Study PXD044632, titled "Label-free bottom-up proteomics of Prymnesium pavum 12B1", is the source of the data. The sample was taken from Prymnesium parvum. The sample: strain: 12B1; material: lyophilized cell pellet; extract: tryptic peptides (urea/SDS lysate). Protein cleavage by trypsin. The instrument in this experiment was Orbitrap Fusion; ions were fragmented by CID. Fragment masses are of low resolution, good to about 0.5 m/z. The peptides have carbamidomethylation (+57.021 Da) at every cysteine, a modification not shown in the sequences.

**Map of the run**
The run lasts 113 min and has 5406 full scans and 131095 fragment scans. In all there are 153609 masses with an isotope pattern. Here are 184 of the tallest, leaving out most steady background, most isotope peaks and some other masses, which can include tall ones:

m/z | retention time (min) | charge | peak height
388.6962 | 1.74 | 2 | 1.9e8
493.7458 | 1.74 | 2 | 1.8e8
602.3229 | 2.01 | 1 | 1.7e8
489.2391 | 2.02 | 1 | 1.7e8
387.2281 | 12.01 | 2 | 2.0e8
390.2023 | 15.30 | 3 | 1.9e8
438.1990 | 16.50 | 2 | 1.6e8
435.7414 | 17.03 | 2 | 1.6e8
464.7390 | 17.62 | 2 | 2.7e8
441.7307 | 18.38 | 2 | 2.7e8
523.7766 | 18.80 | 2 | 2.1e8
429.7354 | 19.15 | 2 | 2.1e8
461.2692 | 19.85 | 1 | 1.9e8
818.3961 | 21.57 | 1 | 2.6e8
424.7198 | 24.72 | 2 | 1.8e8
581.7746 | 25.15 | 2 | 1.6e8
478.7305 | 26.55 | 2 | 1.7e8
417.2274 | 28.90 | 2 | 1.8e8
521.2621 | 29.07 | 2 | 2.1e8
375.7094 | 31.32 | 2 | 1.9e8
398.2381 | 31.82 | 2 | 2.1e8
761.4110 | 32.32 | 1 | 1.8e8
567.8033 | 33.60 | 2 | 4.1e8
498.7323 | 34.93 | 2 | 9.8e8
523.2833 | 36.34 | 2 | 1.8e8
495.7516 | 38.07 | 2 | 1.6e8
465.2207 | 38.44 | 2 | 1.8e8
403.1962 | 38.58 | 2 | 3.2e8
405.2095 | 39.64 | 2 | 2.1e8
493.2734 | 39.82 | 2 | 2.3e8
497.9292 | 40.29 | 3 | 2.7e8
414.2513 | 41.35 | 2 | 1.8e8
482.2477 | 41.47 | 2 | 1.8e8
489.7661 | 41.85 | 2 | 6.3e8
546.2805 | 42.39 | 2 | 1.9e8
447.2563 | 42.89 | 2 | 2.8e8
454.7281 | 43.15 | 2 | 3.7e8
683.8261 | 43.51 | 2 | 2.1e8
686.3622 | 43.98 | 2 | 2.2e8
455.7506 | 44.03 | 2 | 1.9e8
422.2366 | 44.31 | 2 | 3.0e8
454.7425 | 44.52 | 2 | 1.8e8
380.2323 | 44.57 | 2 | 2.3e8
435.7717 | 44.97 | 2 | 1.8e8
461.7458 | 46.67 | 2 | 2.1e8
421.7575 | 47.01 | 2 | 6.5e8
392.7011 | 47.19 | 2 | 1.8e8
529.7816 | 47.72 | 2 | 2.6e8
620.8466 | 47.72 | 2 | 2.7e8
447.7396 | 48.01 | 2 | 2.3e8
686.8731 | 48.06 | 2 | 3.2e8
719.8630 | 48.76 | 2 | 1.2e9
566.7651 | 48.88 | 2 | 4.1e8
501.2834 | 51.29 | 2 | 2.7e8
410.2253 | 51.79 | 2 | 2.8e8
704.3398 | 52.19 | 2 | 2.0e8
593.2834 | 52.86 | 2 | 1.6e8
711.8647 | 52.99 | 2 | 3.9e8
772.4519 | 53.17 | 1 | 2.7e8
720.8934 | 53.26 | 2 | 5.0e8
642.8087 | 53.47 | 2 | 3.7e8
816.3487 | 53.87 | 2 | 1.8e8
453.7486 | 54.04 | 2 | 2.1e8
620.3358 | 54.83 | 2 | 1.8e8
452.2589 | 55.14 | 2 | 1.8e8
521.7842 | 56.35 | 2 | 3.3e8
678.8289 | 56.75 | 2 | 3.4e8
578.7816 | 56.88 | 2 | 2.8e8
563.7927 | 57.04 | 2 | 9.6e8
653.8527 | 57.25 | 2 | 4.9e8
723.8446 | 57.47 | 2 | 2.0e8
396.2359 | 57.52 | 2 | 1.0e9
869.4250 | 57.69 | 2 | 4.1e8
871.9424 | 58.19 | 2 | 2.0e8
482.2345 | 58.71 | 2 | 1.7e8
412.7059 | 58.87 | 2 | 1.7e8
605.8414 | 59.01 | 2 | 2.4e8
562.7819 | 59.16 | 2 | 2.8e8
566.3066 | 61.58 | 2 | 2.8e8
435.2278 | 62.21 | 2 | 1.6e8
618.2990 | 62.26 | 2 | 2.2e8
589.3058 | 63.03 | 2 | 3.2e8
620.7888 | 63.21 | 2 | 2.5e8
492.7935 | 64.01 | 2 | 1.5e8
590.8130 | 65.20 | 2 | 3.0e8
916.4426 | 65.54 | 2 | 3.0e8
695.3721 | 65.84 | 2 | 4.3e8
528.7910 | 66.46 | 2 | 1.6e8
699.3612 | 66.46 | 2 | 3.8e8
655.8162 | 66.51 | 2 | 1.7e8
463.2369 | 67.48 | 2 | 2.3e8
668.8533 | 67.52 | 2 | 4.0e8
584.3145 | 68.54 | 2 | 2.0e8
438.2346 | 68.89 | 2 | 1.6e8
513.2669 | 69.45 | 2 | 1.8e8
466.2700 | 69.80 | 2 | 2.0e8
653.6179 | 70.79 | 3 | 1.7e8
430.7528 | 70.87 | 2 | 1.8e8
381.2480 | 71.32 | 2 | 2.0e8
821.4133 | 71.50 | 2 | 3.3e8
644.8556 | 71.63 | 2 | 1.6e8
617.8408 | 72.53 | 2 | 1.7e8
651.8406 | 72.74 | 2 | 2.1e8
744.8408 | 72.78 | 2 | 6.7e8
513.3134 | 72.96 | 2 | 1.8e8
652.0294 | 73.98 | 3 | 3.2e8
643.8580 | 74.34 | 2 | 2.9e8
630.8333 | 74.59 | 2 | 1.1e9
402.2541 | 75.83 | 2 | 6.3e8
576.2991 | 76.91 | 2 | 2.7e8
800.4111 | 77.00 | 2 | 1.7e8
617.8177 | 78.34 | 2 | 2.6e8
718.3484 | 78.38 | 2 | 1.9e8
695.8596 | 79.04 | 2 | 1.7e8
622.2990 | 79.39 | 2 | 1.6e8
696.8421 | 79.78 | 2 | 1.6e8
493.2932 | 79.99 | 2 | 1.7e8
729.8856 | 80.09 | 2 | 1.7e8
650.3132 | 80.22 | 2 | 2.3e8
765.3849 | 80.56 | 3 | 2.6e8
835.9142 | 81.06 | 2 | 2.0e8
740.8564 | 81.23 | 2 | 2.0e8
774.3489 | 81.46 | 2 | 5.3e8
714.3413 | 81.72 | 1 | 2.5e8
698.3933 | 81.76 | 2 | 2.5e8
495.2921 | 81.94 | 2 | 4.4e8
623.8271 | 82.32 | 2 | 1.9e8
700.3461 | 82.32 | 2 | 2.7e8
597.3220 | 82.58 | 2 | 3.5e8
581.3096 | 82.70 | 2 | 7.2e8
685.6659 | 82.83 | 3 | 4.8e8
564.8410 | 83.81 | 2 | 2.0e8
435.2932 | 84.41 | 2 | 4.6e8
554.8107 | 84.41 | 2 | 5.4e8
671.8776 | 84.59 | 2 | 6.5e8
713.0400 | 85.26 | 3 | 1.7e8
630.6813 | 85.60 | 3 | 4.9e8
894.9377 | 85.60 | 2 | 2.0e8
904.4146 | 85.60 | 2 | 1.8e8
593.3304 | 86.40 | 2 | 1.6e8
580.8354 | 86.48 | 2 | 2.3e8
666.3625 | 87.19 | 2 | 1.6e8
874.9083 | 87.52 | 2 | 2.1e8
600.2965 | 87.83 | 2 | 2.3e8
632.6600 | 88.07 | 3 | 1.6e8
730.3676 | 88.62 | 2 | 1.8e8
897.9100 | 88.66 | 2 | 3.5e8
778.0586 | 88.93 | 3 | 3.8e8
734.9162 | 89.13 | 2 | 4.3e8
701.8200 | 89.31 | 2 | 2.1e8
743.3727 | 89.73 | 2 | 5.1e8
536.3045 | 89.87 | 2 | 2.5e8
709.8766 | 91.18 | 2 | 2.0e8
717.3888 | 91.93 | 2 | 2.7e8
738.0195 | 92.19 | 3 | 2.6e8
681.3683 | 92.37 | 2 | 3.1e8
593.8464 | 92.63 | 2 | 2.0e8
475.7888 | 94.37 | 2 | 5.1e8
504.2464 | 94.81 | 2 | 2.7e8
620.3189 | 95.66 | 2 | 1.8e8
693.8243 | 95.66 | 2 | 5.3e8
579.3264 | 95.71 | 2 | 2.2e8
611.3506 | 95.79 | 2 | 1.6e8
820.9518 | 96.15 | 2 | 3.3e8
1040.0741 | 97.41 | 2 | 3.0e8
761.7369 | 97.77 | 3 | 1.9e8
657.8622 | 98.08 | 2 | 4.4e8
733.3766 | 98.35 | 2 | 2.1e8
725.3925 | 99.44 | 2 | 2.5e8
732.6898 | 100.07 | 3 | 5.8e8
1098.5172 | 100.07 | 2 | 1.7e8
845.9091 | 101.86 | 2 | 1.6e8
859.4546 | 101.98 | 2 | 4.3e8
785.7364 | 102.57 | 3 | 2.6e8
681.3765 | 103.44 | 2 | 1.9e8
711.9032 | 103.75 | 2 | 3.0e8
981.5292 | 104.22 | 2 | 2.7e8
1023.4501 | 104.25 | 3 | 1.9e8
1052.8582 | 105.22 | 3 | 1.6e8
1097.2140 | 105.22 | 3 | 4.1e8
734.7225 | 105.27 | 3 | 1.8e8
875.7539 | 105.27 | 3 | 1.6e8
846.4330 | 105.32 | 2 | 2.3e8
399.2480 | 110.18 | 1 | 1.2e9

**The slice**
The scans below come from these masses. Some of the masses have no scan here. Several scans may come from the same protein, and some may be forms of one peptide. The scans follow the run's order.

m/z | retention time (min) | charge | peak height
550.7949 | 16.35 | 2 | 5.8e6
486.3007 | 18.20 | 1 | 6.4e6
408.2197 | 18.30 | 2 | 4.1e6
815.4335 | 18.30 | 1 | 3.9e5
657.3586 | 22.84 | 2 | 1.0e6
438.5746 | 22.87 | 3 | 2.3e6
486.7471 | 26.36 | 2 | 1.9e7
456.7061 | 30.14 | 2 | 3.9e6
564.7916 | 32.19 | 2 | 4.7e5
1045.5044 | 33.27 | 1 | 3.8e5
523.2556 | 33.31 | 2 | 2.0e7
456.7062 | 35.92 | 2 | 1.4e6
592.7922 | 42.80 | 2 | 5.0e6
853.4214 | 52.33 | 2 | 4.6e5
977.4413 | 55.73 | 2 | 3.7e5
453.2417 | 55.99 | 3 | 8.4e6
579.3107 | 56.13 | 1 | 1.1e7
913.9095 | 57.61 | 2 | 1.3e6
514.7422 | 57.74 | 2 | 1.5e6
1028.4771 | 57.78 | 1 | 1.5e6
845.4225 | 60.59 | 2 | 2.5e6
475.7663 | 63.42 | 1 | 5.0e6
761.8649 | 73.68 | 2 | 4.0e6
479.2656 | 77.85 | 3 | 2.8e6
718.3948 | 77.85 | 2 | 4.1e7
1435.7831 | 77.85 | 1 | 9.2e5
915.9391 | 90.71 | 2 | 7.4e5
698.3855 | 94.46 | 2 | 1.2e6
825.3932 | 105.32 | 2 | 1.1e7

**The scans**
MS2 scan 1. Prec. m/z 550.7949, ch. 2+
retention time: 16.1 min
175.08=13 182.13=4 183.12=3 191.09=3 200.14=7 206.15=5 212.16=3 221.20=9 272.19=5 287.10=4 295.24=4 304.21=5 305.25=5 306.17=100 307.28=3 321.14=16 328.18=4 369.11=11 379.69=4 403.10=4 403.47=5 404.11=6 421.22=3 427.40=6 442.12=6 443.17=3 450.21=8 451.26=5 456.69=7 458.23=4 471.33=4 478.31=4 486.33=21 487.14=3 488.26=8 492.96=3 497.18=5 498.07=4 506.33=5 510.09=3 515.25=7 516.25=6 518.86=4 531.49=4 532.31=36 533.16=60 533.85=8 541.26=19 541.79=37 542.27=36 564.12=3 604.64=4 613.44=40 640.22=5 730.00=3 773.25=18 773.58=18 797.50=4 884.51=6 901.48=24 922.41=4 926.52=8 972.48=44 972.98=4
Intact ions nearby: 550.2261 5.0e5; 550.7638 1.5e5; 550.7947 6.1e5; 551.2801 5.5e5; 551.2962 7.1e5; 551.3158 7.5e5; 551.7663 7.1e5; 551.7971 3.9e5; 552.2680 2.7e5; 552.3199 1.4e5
Peaks accounted for:
y_1 175.08
y_2 304.21
y_5 613.44
y_6 773.25
y_7 901.48
y_8 972.48
b_2 200.14
b_3 328.18
b_4 488.26
b_7 797.50
b_8 926.52
y_7-NH3 884.51
b_2-H2O 182.13
p-H2O^2 541.79
Sequence: KAQCPIVER, 99%
From: Small ribosomal subunit protein uS7 domain-containing protein (AB1Y20_010443, A0AB34IPS4)

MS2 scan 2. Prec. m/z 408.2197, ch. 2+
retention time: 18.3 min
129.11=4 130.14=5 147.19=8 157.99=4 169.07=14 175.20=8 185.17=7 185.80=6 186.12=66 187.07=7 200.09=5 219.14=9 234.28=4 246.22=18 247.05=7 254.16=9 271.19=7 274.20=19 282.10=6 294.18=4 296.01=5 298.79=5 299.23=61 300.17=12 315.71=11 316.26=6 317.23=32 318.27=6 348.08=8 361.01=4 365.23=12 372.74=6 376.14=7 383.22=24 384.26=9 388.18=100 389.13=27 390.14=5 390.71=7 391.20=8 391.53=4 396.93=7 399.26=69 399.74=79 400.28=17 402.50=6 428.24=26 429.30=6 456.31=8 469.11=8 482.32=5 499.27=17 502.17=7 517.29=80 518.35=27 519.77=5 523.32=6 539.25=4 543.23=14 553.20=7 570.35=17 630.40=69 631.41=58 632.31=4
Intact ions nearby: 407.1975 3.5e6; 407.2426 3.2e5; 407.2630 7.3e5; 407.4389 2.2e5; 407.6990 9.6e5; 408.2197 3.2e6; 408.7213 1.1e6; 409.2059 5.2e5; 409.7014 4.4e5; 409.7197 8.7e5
Peaks accounted for:
y_1 175.20
y_2 246.22
y_3 317.23
y_4 388.18
y_5 517.29
y_6 630.40
y_6^2 315.71
b_2 186.12
b_3 299.23
b_4 428.24
b_5 499.27
b_6 570.35
b_2-NH3 169.07
b_3-NH3 282.10
b_5-NH3 482.32
b_6-NH3 553.20
a_3 271.19
p-H2O^2 399.26
y_4 13C 389.13
b_4 13C 429.30
y_5 13C 518.35
Sequence: ANLEAAAR, 99%
From: RIB43A-like with coiled-coils protein 2 (AB1Y20_023258, A0AB34JCN4)

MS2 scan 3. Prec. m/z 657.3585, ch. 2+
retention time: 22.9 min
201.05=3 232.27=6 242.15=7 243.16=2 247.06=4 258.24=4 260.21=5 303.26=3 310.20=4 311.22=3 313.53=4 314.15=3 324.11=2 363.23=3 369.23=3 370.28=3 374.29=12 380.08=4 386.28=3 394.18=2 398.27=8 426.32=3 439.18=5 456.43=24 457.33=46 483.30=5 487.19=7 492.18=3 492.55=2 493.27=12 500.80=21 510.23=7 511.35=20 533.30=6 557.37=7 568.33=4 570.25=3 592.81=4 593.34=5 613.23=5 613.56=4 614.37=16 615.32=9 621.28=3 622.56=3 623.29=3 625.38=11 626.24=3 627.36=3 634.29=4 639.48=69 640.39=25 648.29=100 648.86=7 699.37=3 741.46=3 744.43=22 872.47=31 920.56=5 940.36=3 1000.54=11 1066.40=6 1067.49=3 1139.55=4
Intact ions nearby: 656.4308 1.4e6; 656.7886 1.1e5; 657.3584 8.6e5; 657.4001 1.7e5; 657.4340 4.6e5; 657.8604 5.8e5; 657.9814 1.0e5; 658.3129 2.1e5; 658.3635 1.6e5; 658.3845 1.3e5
Peaks accounted for:
y_2 303.26
y_3 374.29
y_4 487.19
y_5 615.32
y_6 744.43
y_7 872.47
y_8 1000.54
y_8^2 500.80
y_9^2 557.37
y_10^2 592.81
b_2 201.05
b_3 314.15
b_5 570.25
b_6 699.37
b_10 1139.55
p-H2O^2 648.29
Sequence: EAIKQEQIAQR, 99%
From: RIB43A-like with coiled-coils protein 2 (AB1Y20_023258, A0AB34JCN4)

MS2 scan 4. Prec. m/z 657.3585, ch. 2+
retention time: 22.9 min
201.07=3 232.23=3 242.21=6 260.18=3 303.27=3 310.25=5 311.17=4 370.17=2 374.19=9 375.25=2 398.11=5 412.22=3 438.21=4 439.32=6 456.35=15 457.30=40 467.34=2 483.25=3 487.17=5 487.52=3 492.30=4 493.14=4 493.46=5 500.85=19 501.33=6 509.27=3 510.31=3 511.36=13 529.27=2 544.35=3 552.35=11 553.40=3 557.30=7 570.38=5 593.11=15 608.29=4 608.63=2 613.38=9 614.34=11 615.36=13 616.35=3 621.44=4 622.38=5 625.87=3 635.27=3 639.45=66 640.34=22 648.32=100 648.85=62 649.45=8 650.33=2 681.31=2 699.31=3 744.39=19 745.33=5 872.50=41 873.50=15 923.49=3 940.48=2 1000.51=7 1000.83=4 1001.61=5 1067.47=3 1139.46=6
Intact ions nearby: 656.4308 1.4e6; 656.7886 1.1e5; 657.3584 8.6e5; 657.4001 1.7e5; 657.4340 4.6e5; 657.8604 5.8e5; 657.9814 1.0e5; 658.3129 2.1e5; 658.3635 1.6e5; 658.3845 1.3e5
The same precursor as scan 3 and at about the same time. Shared peaks include that scan's y_4, y_5, y_6, y_7, y_8, y_8^2, y_9^2 and y_10^2.
Peaks accounted for:
y_2 303.27
y_3 374.19
y_4 487.17
y_5 615.36
y_6 744.39
y_7 872.50
y_8 1000.51
y_8^2 500.85
y_9^2 557.30
y_10^2 593.11
b_2 201.07
b_5 570.38
b_6 699.31
b_8 940.48
b_5-H2O 552.35
b_6-H2O 681.31
b_8-NH3 923.49
p-H2O^2 648.32
y_3 13C 375.25
y_5 13C 616.35
y_6 13C 745.33
y_7 13C 873.50
Sequence: EAIKQEQIAQR, 99%
From: RIB43A-like with coiled-coils protein 2 (AB1Y20_023258, A0AB34JCN4)

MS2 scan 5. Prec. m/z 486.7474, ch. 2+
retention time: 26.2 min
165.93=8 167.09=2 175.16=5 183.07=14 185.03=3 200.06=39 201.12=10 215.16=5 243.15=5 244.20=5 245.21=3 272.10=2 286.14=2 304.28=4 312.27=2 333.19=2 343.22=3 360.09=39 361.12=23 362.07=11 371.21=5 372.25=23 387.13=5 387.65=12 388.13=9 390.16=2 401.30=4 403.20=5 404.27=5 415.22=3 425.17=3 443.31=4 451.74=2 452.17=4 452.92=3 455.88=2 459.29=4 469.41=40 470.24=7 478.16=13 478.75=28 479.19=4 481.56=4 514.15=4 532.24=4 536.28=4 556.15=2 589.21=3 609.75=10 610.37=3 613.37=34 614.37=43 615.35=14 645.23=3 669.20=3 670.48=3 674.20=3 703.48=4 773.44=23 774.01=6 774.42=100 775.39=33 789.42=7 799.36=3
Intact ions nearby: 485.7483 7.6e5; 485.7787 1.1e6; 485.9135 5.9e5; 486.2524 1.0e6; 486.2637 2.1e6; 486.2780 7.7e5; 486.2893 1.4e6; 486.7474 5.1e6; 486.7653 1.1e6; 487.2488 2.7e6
Relative to scan 1, this peptide measures about 128.09 Da lighter. The peaks in common include that scan's y_1, y_2, y_5 and y_6. Moved by the same mass: that scan's b_3 to 200.06 (b_2 here), b_4 to 360.09 (b_3 here).
Peaks accounted for:
y_1 175.16
y_2 304.28
y_3 403.20
y_5 613.37
y_6 773.44
y_6^2 387.65
b_2 200.06
b_3 360.09
y_2-H2O 286.14
b_2-NH3 183.07
Sequence: AQCPIVER, 55%
From: Small ribosomal subunit protein uS7 domain-containing protein (AB1Y20_010443, A0AB34IPS4), if the peptide is right

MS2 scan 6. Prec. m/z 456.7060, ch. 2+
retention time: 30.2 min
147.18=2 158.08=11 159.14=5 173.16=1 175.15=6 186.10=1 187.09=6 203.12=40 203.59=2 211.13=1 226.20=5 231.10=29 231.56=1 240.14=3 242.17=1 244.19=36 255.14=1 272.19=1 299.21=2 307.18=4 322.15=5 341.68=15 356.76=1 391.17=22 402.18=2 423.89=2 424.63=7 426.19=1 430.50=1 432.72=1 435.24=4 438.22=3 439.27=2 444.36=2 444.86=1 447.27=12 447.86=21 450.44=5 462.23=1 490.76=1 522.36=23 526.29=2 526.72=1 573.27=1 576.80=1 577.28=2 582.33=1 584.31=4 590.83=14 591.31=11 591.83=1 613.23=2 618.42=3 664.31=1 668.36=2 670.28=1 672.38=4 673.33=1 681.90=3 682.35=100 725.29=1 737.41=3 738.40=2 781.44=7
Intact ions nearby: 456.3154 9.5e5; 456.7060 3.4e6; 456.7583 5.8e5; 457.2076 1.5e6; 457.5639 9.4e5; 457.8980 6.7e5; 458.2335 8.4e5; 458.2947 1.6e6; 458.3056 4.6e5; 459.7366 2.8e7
Peaks accounted for:
y_1 175.15
y_2 322.15
y_3 435.24
y_4 522.36
y_5 682.35
y_5^2 341.68
y_6 781.44
b_2 231.10
b_3 391.17
b_5 591.31
y_1-NH3 158.08
a_2 203.12
p-H2O^2 447.86
Sequence: MVCSLM[+15.9949]R, 99%
From: Small ribosomal subunit protein uS7 domain-containing protein (AB1Y20_010443, A0AB34IPS4)

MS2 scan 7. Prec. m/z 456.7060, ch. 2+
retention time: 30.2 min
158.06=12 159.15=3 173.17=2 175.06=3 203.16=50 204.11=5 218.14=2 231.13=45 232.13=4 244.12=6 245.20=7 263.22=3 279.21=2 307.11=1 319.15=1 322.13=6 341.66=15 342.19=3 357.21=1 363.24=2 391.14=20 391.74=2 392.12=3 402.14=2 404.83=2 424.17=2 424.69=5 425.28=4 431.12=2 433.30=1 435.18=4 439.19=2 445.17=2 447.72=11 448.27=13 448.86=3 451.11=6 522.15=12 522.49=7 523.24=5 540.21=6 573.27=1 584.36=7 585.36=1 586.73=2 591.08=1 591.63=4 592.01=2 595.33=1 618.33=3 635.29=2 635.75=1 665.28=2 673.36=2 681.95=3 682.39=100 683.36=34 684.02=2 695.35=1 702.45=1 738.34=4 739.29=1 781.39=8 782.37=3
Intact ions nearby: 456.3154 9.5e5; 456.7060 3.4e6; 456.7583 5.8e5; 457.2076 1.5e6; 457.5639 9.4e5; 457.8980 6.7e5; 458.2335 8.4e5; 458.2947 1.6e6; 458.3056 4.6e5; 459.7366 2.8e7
Same precursor as scan 6 and at about the same time. Shared peaks include that scan's b_3, y_1, y_2, y_3, y_4, y_5, y_5^2 and y_6.
Peaks accounted for:
y_1 175.06
y_2 322.13
y_3 435.18
y_4 522.15
y_5 682.39
y_5^2 341.66
y_6 781.39
b_2 231.13
b_3 391.14
b_6 738.34
y_1-NH3 158.06
a_2 203.16
p-H2O^2 447.72
y_5 13C 683.36
b_6 13C 739.29
y_6 13C 782.37
Sequence: MVCSLM[+15.9949]R, 99%
From: Small ribosomal subunit protein uS7 domain-containing protein (AB1Y20_010443, A0AB34IPS4)

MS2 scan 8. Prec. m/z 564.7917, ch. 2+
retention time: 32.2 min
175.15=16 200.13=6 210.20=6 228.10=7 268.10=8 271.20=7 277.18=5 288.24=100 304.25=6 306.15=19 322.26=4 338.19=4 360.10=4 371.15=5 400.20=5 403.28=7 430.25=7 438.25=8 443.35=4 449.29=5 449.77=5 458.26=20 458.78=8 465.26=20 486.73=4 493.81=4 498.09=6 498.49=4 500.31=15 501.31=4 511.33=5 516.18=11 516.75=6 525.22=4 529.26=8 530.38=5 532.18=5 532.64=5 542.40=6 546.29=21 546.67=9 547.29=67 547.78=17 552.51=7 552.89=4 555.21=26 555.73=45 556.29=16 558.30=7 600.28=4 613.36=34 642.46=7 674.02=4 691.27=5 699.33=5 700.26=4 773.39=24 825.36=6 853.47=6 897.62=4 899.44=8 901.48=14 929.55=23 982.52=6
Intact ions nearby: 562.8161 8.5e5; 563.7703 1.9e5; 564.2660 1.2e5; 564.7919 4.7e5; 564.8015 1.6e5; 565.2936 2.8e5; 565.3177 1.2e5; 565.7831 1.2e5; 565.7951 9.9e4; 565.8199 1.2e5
Peaks accounted for:
y_1 175.15
y_2 304.25
y_3 403.28
y_5 613.36
y_6 773.39
y_7 901.48
y_8^2 486.73
b_2 228.10
b_4 516.18
b_7 825.36
b_2-H2O 210.20
b_3-H2O 338.19
a_2 200.13
p-H2O^2 555.73
Sequence: [+27.9949]-KAQCPIVER, 50%
From: Small ribosomal subunit protein uS7 domain-containing protein (AB1Y20_010443, A0AB34IPS4), if the peptide is right

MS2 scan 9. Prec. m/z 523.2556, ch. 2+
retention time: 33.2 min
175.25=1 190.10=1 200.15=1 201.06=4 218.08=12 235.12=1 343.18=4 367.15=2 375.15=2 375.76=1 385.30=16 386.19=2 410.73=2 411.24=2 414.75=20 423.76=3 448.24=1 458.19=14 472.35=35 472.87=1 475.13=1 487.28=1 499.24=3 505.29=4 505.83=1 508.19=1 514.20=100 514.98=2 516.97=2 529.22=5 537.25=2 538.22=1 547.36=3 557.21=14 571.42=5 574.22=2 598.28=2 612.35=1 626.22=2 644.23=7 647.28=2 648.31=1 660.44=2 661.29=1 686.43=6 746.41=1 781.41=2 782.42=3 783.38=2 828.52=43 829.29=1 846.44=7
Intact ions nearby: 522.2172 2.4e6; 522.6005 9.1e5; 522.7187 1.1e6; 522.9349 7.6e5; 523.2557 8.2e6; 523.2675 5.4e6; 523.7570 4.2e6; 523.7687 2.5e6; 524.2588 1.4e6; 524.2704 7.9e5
Peaks accounted for:
y_3 385.30
y_4 472.35
y_5 571.42
y_6 686.43
y_7 846.44
y_7^2 423.76
b_5 574.22
y_7-H2O^2 414.75
b_3-NH3 343.18
b_4-NH3 458.19
b_5-NH3 557.21
b_6-NH3 644.23
p-H2O^2 514.20
y_3 13C 386.19
Sequence: QACDVSPIR, 99%
From: Small ribosomal subunit protein uS7 domain-containing protein (AB1Y20_010443, A0AB34IPS4)

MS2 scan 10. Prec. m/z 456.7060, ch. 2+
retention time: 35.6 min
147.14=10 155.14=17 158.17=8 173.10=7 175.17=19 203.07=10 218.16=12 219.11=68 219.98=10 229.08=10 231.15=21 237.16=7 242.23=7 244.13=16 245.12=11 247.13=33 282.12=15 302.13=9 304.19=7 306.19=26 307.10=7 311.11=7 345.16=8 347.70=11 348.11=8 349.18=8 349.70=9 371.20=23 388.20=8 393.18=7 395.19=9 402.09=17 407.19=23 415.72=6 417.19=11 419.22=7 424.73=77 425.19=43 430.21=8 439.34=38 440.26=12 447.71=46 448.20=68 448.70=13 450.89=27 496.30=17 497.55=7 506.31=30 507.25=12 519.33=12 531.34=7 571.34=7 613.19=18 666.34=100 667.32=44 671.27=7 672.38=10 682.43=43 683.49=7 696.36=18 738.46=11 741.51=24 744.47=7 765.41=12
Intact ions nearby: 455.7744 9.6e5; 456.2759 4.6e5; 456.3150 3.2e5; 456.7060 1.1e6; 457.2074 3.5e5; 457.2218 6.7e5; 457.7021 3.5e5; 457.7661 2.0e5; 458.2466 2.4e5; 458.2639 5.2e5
Peaks accounted for:
y_1 175.17
y_2 306.19
y_3 419.22
y_4 506.31
y_5 666.34
y_6 765.41
b_2 247.13
b_3 407.19
b_6 738.46
y_1-NH3 158.17
b_2-H2O 229.08
a_2 219.11
p-H2O^2 447.71
y_4 13C 507.25
y_5 13C 667.32
Sequence: M[+15.9949]VCSLMR, 99%
From: Small ribosomal subunit protein uS7 domain-containing protein (AB1Y20_010443, A0AB34IPS4)

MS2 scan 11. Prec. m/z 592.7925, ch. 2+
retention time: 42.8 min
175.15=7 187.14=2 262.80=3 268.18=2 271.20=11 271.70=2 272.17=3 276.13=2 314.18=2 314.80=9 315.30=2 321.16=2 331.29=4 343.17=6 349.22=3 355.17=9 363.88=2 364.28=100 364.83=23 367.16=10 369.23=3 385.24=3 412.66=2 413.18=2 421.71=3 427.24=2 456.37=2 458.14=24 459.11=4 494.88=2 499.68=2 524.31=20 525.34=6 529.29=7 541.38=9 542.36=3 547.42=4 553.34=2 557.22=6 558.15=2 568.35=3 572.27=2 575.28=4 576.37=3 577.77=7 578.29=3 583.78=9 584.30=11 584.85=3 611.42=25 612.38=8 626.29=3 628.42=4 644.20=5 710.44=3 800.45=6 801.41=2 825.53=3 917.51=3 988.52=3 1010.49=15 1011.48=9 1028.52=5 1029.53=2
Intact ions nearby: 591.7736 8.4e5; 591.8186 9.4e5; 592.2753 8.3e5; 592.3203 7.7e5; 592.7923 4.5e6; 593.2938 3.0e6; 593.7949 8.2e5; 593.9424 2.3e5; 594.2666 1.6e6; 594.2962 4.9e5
Peaks accounted for:
y_1 175.15
y_2 331.29
y_4 541.38
y_5 628.42
y_5^2 314.80
y_6^2 364.28
b_3 343.17
b_4 458.14
b_5 557.22
b_6 644.20
b_9 1010.49
y_2-NH3 314.18
y_3-NH3 427.24
y_4-NH3 524.31
y_5-NH3 611.42
y_6-NH3 710.44
y_6-H2O^2 355.17
y_7-NH3 825.53
b_6-H2O 626.29
p-H2O^2 583.78
b_4 13C 459.11
y_4-NH3 13C 525.34
y_4 13C 542.36
b_5 13C 558.15
y_5-NH3 13C 612.38
b_9 13C 1011.48
Sequence: [-17.0265]-QACDVSPIRR, 99%
From: Small ribosomal subunit protein uS7 domain-containing protein (AB1Y20_010443, A0AB34IPS4)

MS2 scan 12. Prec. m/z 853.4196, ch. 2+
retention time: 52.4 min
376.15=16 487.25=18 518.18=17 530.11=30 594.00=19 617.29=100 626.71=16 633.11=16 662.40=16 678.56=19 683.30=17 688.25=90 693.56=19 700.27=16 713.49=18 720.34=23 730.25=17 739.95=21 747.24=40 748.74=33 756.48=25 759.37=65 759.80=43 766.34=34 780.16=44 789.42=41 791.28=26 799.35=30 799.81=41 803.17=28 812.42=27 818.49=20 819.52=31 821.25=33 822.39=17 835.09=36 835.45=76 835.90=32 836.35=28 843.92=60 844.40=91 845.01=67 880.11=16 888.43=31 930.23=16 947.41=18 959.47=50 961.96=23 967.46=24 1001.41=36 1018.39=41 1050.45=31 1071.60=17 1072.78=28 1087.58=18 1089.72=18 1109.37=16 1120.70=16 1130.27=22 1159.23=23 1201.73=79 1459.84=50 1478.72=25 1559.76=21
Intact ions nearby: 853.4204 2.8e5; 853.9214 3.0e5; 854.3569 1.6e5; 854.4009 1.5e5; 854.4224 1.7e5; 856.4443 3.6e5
Peaks accounted for:
y_6 617.29
y_7 688.25
y_8 759.37
y_10 959.47
y_11 1087.58
y_12 1201.73
y_14 1459.84
b_3 376.15
b_6 747.24
b_8 947.41
b_9 1018.39
b_15 1559.76
b_4-H2O 487.25
b_6-NH3 730.25
b_9-NH3 1001.41
p-H2O^2 844.40
Sequence: VM[+15.9949]EENQSLAASQLAAK, 99%
From: RIB43A-like with coiled-coils protein 2 (AB1Y20_023258, A0AB34JCN4)

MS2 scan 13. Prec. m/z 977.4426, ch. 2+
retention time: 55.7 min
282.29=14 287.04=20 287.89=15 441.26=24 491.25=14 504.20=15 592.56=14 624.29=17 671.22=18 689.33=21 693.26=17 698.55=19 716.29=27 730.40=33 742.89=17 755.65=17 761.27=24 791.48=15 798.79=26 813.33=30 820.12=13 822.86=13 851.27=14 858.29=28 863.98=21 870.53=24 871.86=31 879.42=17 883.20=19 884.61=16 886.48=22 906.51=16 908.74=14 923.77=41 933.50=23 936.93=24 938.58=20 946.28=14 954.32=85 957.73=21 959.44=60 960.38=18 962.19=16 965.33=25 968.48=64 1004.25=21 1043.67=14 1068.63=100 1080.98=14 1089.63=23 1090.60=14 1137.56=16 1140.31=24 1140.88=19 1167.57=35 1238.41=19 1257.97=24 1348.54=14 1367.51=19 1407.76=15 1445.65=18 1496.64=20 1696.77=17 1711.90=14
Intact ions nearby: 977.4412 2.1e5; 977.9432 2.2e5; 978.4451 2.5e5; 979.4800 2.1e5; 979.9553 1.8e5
Peaks accounted for:
y_5 624.29
y_8 954.32
y_9 1068.63
y_10 1167.57
y_12 1367.51
y_13 1496.64
y_14^2 813.33
y_15 1696.77
b_6 716.29
b_8 886.48
b_13 1445.65
y_4-H2O 491.25
b_4-NH3 441.26
p-H2O^2 968.48
Sequence: EKAEEEAVNAQMDQYAK, 99%
From: RIB43A-like with coiled-coils protein 2 (AB1Y20_023258, A0AB34JCN4)

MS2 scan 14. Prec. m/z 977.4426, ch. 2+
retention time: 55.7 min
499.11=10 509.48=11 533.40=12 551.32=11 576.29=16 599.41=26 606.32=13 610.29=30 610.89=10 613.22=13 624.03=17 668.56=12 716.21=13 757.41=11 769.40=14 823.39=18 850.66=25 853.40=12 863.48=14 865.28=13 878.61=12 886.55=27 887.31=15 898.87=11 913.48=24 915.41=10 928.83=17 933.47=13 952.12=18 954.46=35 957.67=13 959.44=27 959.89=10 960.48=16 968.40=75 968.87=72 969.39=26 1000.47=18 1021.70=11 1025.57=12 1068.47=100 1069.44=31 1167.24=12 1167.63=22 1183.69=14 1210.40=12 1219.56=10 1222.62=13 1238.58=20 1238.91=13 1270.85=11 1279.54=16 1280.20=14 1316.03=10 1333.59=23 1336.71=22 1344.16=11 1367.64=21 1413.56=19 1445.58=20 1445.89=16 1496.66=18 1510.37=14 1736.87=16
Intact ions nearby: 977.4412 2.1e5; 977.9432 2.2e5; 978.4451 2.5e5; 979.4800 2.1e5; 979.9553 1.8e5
Same precursor as scan 13 and at about the same time. The peaks in common include that scan's b_6, b_8, b_13, y_8, y_9, y_10, y_12 and y_13.
Peaks accounted for:
y_8 954.46
y_9 1068.47
y_10 1167.63
y_11 1238.58
y_12 1367.64
y_13 1496.66
b_6 716.21
b_8 886.55
b_9 1000.47
b_13 1445.58
b_15 1736.87
y_5-H2O 606.32
b_7-H2O 769.40
p-H2O^2 968.40
y_9 13C 1069.44
Sequence: EKAEEEAVNAQMDQYAK, 99%
From: RIB43A-like with coiled-coils protein 2 (AB1Y20_023258, A0AB34JCN4)

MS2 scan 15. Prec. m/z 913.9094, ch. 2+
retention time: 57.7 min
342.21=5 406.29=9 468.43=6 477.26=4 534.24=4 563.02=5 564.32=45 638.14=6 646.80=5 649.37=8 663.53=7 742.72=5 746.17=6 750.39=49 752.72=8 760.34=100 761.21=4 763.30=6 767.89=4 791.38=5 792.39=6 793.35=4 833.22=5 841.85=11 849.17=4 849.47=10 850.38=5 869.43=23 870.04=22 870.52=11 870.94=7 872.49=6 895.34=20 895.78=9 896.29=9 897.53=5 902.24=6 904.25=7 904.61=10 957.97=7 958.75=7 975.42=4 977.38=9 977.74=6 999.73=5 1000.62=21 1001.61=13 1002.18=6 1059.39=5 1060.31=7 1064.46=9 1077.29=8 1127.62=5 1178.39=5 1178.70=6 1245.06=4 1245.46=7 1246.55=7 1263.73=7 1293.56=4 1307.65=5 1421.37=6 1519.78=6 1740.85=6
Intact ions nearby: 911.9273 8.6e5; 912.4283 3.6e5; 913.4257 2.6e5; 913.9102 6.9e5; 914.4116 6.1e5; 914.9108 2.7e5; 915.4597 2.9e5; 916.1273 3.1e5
Peaks accounted for:
y_3 406.29
y_4 477.26
y_5 564.32
y_6 663.53
y_7 750.39
y_8 849.47
y_9 977.38
y_10 1064.46
y_11 1178.70
y_12 1293.56
y_14 1519.78
y_14^2 760.34
y_15^2 841.85
b_5 534.24
b_6 649.37
b_7 763.30
b_10 1077.29
b_12 1263.73
b_7-NH3 746.17
b_10-H2O 1059.39
b_10-NH3 1060.31
b_12-H2O 1245.46
b_12-NH3 1246.55
p-H2O^2 904.61
Sequence: SGYPEDNSQVSVSAMQK, 99%
From: RIB43A-like with coiled-coils protein 2 (AB1Y20_023258, A0AB34JCN4)

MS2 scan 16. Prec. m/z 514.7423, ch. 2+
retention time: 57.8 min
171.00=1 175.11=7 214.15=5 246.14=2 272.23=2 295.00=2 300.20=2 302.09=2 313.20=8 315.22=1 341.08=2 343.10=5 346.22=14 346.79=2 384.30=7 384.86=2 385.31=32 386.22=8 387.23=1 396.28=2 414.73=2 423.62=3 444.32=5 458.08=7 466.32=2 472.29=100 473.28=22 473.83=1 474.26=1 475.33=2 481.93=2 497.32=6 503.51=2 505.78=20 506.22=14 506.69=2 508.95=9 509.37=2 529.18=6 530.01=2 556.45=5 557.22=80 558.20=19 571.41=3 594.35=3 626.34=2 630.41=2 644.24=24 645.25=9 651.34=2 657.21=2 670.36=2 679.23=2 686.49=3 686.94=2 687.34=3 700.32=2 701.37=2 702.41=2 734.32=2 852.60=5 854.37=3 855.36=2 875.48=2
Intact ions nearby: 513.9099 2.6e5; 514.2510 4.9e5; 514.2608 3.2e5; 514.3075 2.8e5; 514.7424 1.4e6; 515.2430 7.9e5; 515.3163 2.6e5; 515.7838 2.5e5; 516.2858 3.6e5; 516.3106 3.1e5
Against scan 9, the neutral mass is about 17.03 Da lighter. Recurring here: scan 9's y_3, y_4, y_5 and y_6. Shifted by that mass: scan 9's b_5 to 557.22.
Peaks accounted for:
y_1 175.11
y_3 385.31
y_4 472.29
y_5 571.41
y_6 686.49
b_3 343.10
b_4 458.08
b_5 557.22
b_6 644.24
b_8 854.37
a_5 529.18
p-H2O^2 505.78
y_3 13C 386.22
y_4 13C 473.28
b_5 13C 558.20
b_6 13C 645.25
b_8 13C 855.36
Sequence: [-17.0265]-QACDVSPIR, 99%
From: Small ribosomal subunit protein uS7 domain-containing protein (AB1Y20_010443, A0AB34IPS4)

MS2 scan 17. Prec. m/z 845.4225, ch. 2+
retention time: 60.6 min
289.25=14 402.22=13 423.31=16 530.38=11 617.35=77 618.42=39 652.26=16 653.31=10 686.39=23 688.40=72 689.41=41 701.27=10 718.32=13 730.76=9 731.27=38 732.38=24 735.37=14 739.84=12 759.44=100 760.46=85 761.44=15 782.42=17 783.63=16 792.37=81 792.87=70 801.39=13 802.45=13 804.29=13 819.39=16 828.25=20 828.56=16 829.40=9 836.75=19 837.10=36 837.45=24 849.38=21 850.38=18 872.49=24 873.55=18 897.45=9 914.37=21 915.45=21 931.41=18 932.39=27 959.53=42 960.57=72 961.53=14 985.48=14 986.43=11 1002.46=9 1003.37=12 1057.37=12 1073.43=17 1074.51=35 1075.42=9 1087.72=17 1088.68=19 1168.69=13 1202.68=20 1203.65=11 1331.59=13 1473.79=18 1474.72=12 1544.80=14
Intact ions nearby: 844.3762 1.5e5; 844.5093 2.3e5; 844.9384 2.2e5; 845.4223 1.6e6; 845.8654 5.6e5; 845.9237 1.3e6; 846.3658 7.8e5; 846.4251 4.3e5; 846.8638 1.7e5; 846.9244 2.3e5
Relative to scan 12, the neutral mass is about 15.99 Da lighter. Shared peaks include scan 12's y_6, y_7, y_8, y_10 and y_11. Shifted by that mass: scan 12's b_6 to 731.27, b_8 to 931.41, b_9 to 1002.46.
Peaks accounted for:
y_3 289.25
y_4 402.22
y_5 530.38
y_6 617.35
y_7 688.40
y_8 759.44
y_9 872.49
y_10 959.53
y_11 1087.72
b_6 731.27
b_8 931.41
b_9 1002.46
b_10 1073.43
b_7-NH3 801.39
b_8-NH3 914.37
b_9-NH3 985.48
y_6 13C 618.42
y_7 13C 689.41
Sequence: VMEENQSLAASQLAAK, 99%
From: RIB43A-like with coiled-coils protein 2 (AB1Y20_023258, A0AB34JCN4)

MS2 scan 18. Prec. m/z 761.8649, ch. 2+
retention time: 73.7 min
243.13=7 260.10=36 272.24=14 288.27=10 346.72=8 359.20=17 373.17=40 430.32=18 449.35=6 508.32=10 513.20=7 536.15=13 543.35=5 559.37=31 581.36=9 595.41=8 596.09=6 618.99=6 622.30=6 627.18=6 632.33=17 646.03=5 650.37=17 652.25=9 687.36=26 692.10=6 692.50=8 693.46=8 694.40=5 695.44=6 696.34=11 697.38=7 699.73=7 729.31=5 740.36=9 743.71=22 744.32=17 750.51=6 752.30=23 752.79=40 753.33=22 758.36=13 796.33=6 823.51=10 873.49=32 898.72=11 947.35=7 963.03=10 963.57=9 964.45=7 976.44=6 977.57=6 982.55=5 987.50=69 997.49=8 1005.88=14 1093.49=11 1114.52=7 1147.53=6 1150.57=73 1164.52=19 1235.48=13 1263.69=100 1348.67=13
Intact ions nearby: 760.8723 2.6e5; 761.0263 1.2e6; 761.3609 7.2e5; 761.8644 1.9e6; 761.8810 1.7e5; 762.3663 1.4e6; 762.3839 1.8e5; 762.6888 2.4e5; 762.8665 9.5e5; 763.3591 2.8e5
Peaks accounted for:
y_2 288.27
y_3 359.20
y_4 430.32
y_5 559.37
y_6 687.36
y_7 758.36
y_8 873.49
y_9 987.50
y_10 1150.57
y_11 1263.69
y_12^2 696.34
b_2 260.10
b_3 373.17
b_4 536.15
b_5 650.37
b_8 964.45
b_9 1093.49
b_10 1164.52
b_11 1235.48
b_12 1348.67
y_7-H2O 740.36
b_2-NH3 243.13
b_5-H2O 632.33
b_8-NH3 947.35
b_10-NH3 1147.53
a_4 508.32
a_5 622.30
p-H2O^2 752.79
Sequence: MQLYNDAQEAALR, 99%
From: RIB43A-like with coiled-coils protein 2 (AB1Y20_023258, A0AB34JCN4)

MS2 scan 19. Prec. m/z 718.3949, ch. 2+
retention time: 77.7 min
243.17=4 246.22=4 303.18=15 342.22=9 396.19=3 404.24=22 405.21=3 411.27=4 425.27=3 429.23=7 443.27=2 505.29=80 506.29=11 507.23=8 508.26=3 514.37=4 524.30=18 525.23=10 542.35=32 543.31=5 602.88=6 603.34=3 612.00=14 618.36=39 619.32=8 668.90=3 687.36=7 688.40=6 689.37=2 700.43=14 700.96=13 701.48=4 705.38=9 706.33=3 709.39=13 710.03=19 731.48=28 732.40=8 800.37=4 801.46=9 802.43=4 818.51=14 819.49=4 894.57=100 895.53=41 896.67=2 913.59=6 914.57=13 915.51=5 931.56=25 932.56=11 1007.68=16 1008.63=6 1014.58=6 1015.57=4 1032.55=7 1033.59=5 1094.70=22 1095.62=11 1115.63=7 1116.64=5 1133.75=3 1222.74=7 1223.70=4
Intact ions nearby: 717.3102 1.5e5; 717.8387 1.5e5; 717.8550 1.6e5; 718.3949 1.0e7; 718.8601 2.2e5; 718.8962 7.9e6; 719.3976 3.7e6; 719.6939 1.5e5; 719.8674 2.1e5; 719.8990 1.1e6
Peaks accounted for:
y_2 246.22
y_3 303.18
y_4 404.24
y_5 505.29
y_6 618.36
y_7 731.48
y_8 894.57
y_9 1007.68
y_10 1094.70
y_11 1222.74
y_11^2 612.00
y_12^2 668.90
b_3 342.22
b_4 429.23
b_5 542.35
b_6 705.38
b_7 818.51
b_8 931.56
b_9 1032.55
b_10 1133.75
b_4-H2O 411.27
b_5-H2O 524.30
b_6-H2O 687.36
b_7-H2O 800.37
b_7-NH3 801.46
b_8-H2O 913.59
b_8-NH3 914.57
b_9-H2O 1014.58
b_10-H2O 1115.63
a_5 514.37
p-H2O^2 709.39
y_4 13C 405.21
y_5 13C 506.29
b_5 13C 543.31
y_6 13C 619.32
b_6 13C 706.33
y_7 13C 732.40
b_7-NH3 13C 802.43
b_7 13C 819.49
y_8 13C 895.53
b_8-NH3 13C 915.51
b_8 13C 932.56
y_9 13C 1008.63
b_9 13C 1033.59
y_10 13C 1095.62
y_11 13C 1223.70
Sequence: VNQSIYLITTGAR, 99%
From: Small ribosomal subunit protein uS7 domain-containing protein (AB1Y20_010443, A0AB34IPS4)

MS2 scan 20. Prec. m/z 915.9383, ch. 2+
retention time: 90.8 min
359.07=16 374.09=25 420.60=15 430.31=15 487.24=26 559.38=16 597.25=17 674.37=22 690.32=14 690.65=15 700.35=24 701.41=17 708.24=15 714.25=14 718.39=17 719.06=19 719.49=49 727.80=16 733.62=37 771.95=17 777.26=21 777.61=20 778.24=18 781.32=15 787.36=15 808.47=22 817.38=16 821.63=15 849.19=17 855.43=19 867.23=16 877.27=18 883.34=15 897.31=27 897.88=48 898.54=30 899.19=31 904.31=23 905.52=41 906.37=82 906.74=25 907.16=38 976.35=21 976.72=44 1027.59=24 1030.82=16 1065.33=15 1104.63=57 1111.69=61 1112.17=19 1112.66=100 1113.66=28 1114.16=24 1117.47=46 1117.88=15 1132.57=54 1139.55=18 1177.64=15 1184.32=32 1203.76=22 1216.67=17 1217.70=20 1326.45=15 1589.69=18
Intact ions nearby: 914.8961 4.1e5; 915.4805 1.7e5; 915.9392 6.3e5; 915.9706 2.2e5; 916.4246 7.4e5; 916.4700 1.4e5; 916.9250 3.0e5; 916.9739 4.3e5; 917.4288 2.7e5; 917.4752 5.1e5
Peaks accounted for:
y_5 559.38
y_6 719.49
y_7 905.52
y_8 976.72
y_9 1104.63
y_10 1217.70
y_13 1589.69
b_7 855.43
b_9 1112.66
a_8 898.54
b_9 13C 1113.66
Sequence: LQNEELQAWCAEAIR, 99%
From: RIB43A-like with coiled-coils protein 2 (AB1Y20_023258, A0AB34JCN4)

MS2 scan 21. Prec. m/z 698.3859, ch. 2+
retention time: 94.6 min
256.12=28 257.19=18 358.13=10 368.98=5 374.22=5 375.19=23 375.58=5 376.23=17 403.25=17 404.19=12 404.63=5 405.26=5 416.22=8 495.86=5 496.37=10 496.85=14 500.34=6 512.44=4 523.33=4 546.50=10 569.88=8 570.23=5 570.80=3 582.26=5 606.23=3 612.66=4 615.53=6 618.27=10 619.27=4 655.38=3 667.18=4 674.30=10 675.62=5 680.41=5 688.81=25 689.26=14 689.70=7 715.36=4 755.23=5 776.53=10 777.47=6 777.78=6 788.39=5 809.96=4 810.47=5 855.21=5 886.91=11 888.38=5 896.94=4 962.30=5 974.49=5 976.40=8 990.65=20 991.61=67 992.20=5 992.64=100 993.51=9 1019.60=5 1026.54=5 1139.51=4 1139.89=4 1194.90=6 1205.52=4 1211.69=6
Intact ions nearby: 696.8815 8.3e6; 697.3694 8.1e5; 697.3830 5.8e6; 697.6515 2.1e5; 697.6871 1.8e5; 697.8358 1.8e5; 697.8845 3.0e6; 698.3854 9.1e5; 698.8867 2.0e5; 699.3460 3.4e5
Peaks accounted for: no ion series assigned
Sequence: no peptide assigned

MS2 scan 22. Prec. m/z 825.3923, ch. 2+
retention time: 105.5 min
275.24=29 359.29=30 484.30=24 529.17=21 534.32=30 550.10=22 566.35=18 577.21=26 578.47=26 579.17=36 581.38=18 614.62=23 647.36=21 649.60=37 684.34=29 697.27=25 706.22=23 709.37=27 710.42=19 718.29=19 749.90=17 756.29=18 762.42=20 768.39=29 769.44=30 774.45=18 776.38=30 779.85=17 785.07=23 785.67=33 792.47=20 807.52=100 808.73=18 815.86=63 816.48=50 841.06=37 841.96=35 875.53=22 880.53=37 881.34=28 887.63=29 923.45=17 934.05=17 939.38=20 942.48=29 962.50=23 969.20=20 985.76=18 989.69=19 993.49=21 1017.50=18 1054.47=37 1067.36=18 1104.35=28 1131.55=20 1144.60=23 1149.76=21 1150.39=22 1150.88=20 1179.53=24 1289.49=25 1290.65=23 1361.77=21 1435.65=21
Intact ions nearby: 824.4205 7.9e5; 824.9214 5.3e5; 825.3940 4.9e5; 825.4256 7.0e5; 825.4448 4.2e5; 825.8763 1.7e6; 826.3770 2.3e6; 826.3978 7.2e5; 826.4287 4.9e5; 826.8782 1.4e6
Peaks accounted for:
y_5 534.32
y_6 647.36
y_7 776.38
y_9 962.50
y_13 1435.65
y_13^2 718.29
b_12 1361.77
p-H2O^2 816.48
Sequence: TIAECLADEIMNAAK, 90%
From: Small ribosomal subunit protein uS7 domain-containing protein (AB1Y20_010443, A0AB34IPS4)

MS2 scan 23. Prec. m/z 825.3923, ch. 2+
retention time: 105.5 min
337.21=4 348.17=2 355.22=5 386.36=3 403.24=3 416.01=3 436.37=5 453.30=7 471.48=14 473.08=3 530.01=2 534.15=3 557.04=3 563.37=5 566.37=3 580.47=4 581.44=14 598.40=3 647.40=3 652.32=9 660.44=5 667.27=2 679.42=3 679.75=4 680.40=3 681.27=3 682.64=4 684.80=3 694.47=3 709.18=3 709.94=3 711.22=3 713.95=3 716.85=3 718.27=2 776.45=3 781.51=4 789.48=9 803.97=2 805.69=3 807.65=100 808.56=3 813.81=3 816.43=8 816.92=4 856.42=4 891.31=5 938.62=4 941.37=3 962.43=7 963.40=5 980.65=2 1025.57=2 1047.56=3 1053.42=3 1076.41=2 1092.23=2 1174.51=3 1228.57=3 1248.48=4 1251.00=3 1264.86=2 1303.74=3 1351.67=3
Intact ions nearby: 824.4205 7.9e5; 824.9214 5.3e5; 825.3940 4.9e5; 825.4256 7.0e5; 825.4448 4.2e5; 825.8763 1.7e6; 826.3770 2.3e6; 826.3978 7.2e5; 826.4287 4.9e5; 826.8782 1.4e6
Same precursor as scan 22 and at about the same time. Shared peaks include scan 22's y_5, y_6, y_7 and y_9.
Peaks accounted for:
y_4 403.24
y_5 534.15
y_6 647.40
y_7 776.45
y_8 891.31
y_9 962.43
b_8-H2O 856.42
a_6 660.44
p-H2O^2 816.43
y_9 13C 963.40
Sequence: TIAECLADEIMNAAK, 90%
From: Small ribosomal subunit protein uS7 domain-containing protein (AB1Y20_010443, A0AB34IPS4)

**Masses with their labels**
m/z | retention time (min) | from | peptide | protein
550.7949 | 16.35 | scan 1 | KAQCPIVER | Small ribosomal subunit protein uS7 domain-containing protein (A0AB34IPS4)
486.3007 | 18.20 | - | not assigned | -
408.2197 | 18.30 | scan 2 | ANLEAAAR | RIB43A-like with coiled-coils protein 2 (A0AB34JCN4)
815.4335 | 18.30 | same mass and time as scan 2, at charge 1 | ANLEAAAR | RIB43A-like with coiled-coils protein 2 (A0AB34JCN4)
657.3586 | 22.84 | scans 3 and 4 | EAIKQEQIAQR | RIB43A-like with coiled-coils protein 2 (A0AB34JCN4)
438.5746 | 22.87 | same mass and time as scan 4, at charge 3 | EAIKQEQIAQR | RIB43A-like with coiled-coils protein 2 (A0AB34JCN4)
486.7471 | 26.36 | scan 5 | AQCPIVER (uncertain) | Small ribosomal subunit protein uS7 domain-containing protein (A0AB34IPS4), if the peptide is right
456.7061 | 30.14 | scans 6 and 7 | MVCSLM[+15.9949]R | Small ribosomal subunit protein uS7 domain-containing protein (A0AB34IPS4)
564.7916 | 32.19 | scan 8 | [+27.9949]-KAQCPIVER (only a guess) | Small ribosomal subunit protein uS7 domain-containing protein (A0AB34IPS4), if the peptide is right
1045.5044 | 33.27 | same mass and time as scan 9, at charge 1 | QACDVSPIR | Small ribosomal subunit protein uS7 domain-containing protein (A0AB34IPS4)
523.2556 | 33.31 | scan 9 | QACDVSPIR | Small ribosomal subunit protein uS7 domain-containing protein (A0AB34IPS4)
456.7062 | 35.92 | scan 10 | M[+15.9949]VCSLMR | Small ribosomal subunit protein uS7 domain-containing protein (A0AB34IPS4)
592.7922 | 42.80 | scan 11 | [-17.0265]-QACDVSPIRR | Small ribosomal subunit protein uS7 domain-containing protein (A0AB34IPS4)
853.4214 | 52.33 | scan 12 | VM[+15.9949]EENQSLAASQLAAK | RIB43A-like with coiled-coils protein 2 (A0AB34JCN4)
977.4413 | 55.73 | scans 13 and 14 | EKAEEEAVNAQMDQYAK | RIB43A-like with coiled-coils protein 2 (A0AB34JCN4)
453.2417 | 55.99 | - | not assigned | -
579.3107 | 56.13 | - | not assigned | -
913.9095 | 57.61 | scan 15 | SGYPEDNSQVSVSAMQK | RIB43A-like with coiled-coils protein 2 (A0AB34JCN4)
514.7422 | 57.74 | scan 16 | [-17.0265]-QACDVSPIR | Small ribosomal subunit protein uS7 domain-containing protein (A0AB34IPS4)
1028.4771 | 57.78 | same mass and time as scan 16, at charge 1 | [-17.0265]-QACDVSPIR | Small ribosomal subunit protein uS7 domain-containing protein (A0AB34IPS4)
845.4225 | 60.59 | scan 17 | VMEENQSLAASQLAAK | RIB43A-like with coiled-coils protein 2 (A0AB34JCN4)
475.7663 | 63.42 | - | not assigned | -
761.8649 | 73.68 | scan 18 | MQLYNDAQEAALR | RIB43A-like with coiled-coils protein 2 (A0AB34JCN4)
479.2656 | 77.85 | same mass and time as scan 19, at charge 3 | VNQSIYLITTGAR | Small ribosomal subunit protein uS7 domain-containing protein (A0AB34IPS4)
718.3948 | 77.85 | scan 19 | VNQSIYLITTGAR | Small ribosomal subunit protein uS7 domain-containing protein (A0AB34IPS4)
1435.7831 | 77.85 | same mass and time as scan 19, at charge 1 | VNQSIYLITTGAR | Small ribosomal subunit protein uS7 domain-containing protein (A0AB34IPS4)
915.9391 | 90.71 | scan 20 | LQNEELQAWCAEAIR | RIB43A-like with coiled-coils protein 2 (A0AB34JCN4)
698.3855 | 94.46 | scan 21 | not assigned | -
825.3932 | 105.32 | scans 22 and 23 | TIAECLADEIMNAAK | Small ribosomal subunit protein uS7 domain-containing protein (A0AB34IPS4)

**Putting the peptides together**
- Scans 1, 6, 7, 9, 10, 11, 16, 19, 22 and 23: 6 peptides of Small ribosomal subunit protein uS7 domain-containing protein (AB1Y20_010443, A0AB34IPS4). These scans cover residues 54-69, 128-150 and 159-173 of its 195 residues. Scans 5 and 8 may belong here too.
- Scans 2, 3, 4, 12, 13, 14, 15, 17, 18 and 20: 7 peptides of RIB43A-like with coiled-coils protein 2 (AB1Y20_023258, A0AB34JCN4). These scans cover residues 135-151, 165-179, 207-214, 293-303, 313-342 and 349-364 of its 389 residues.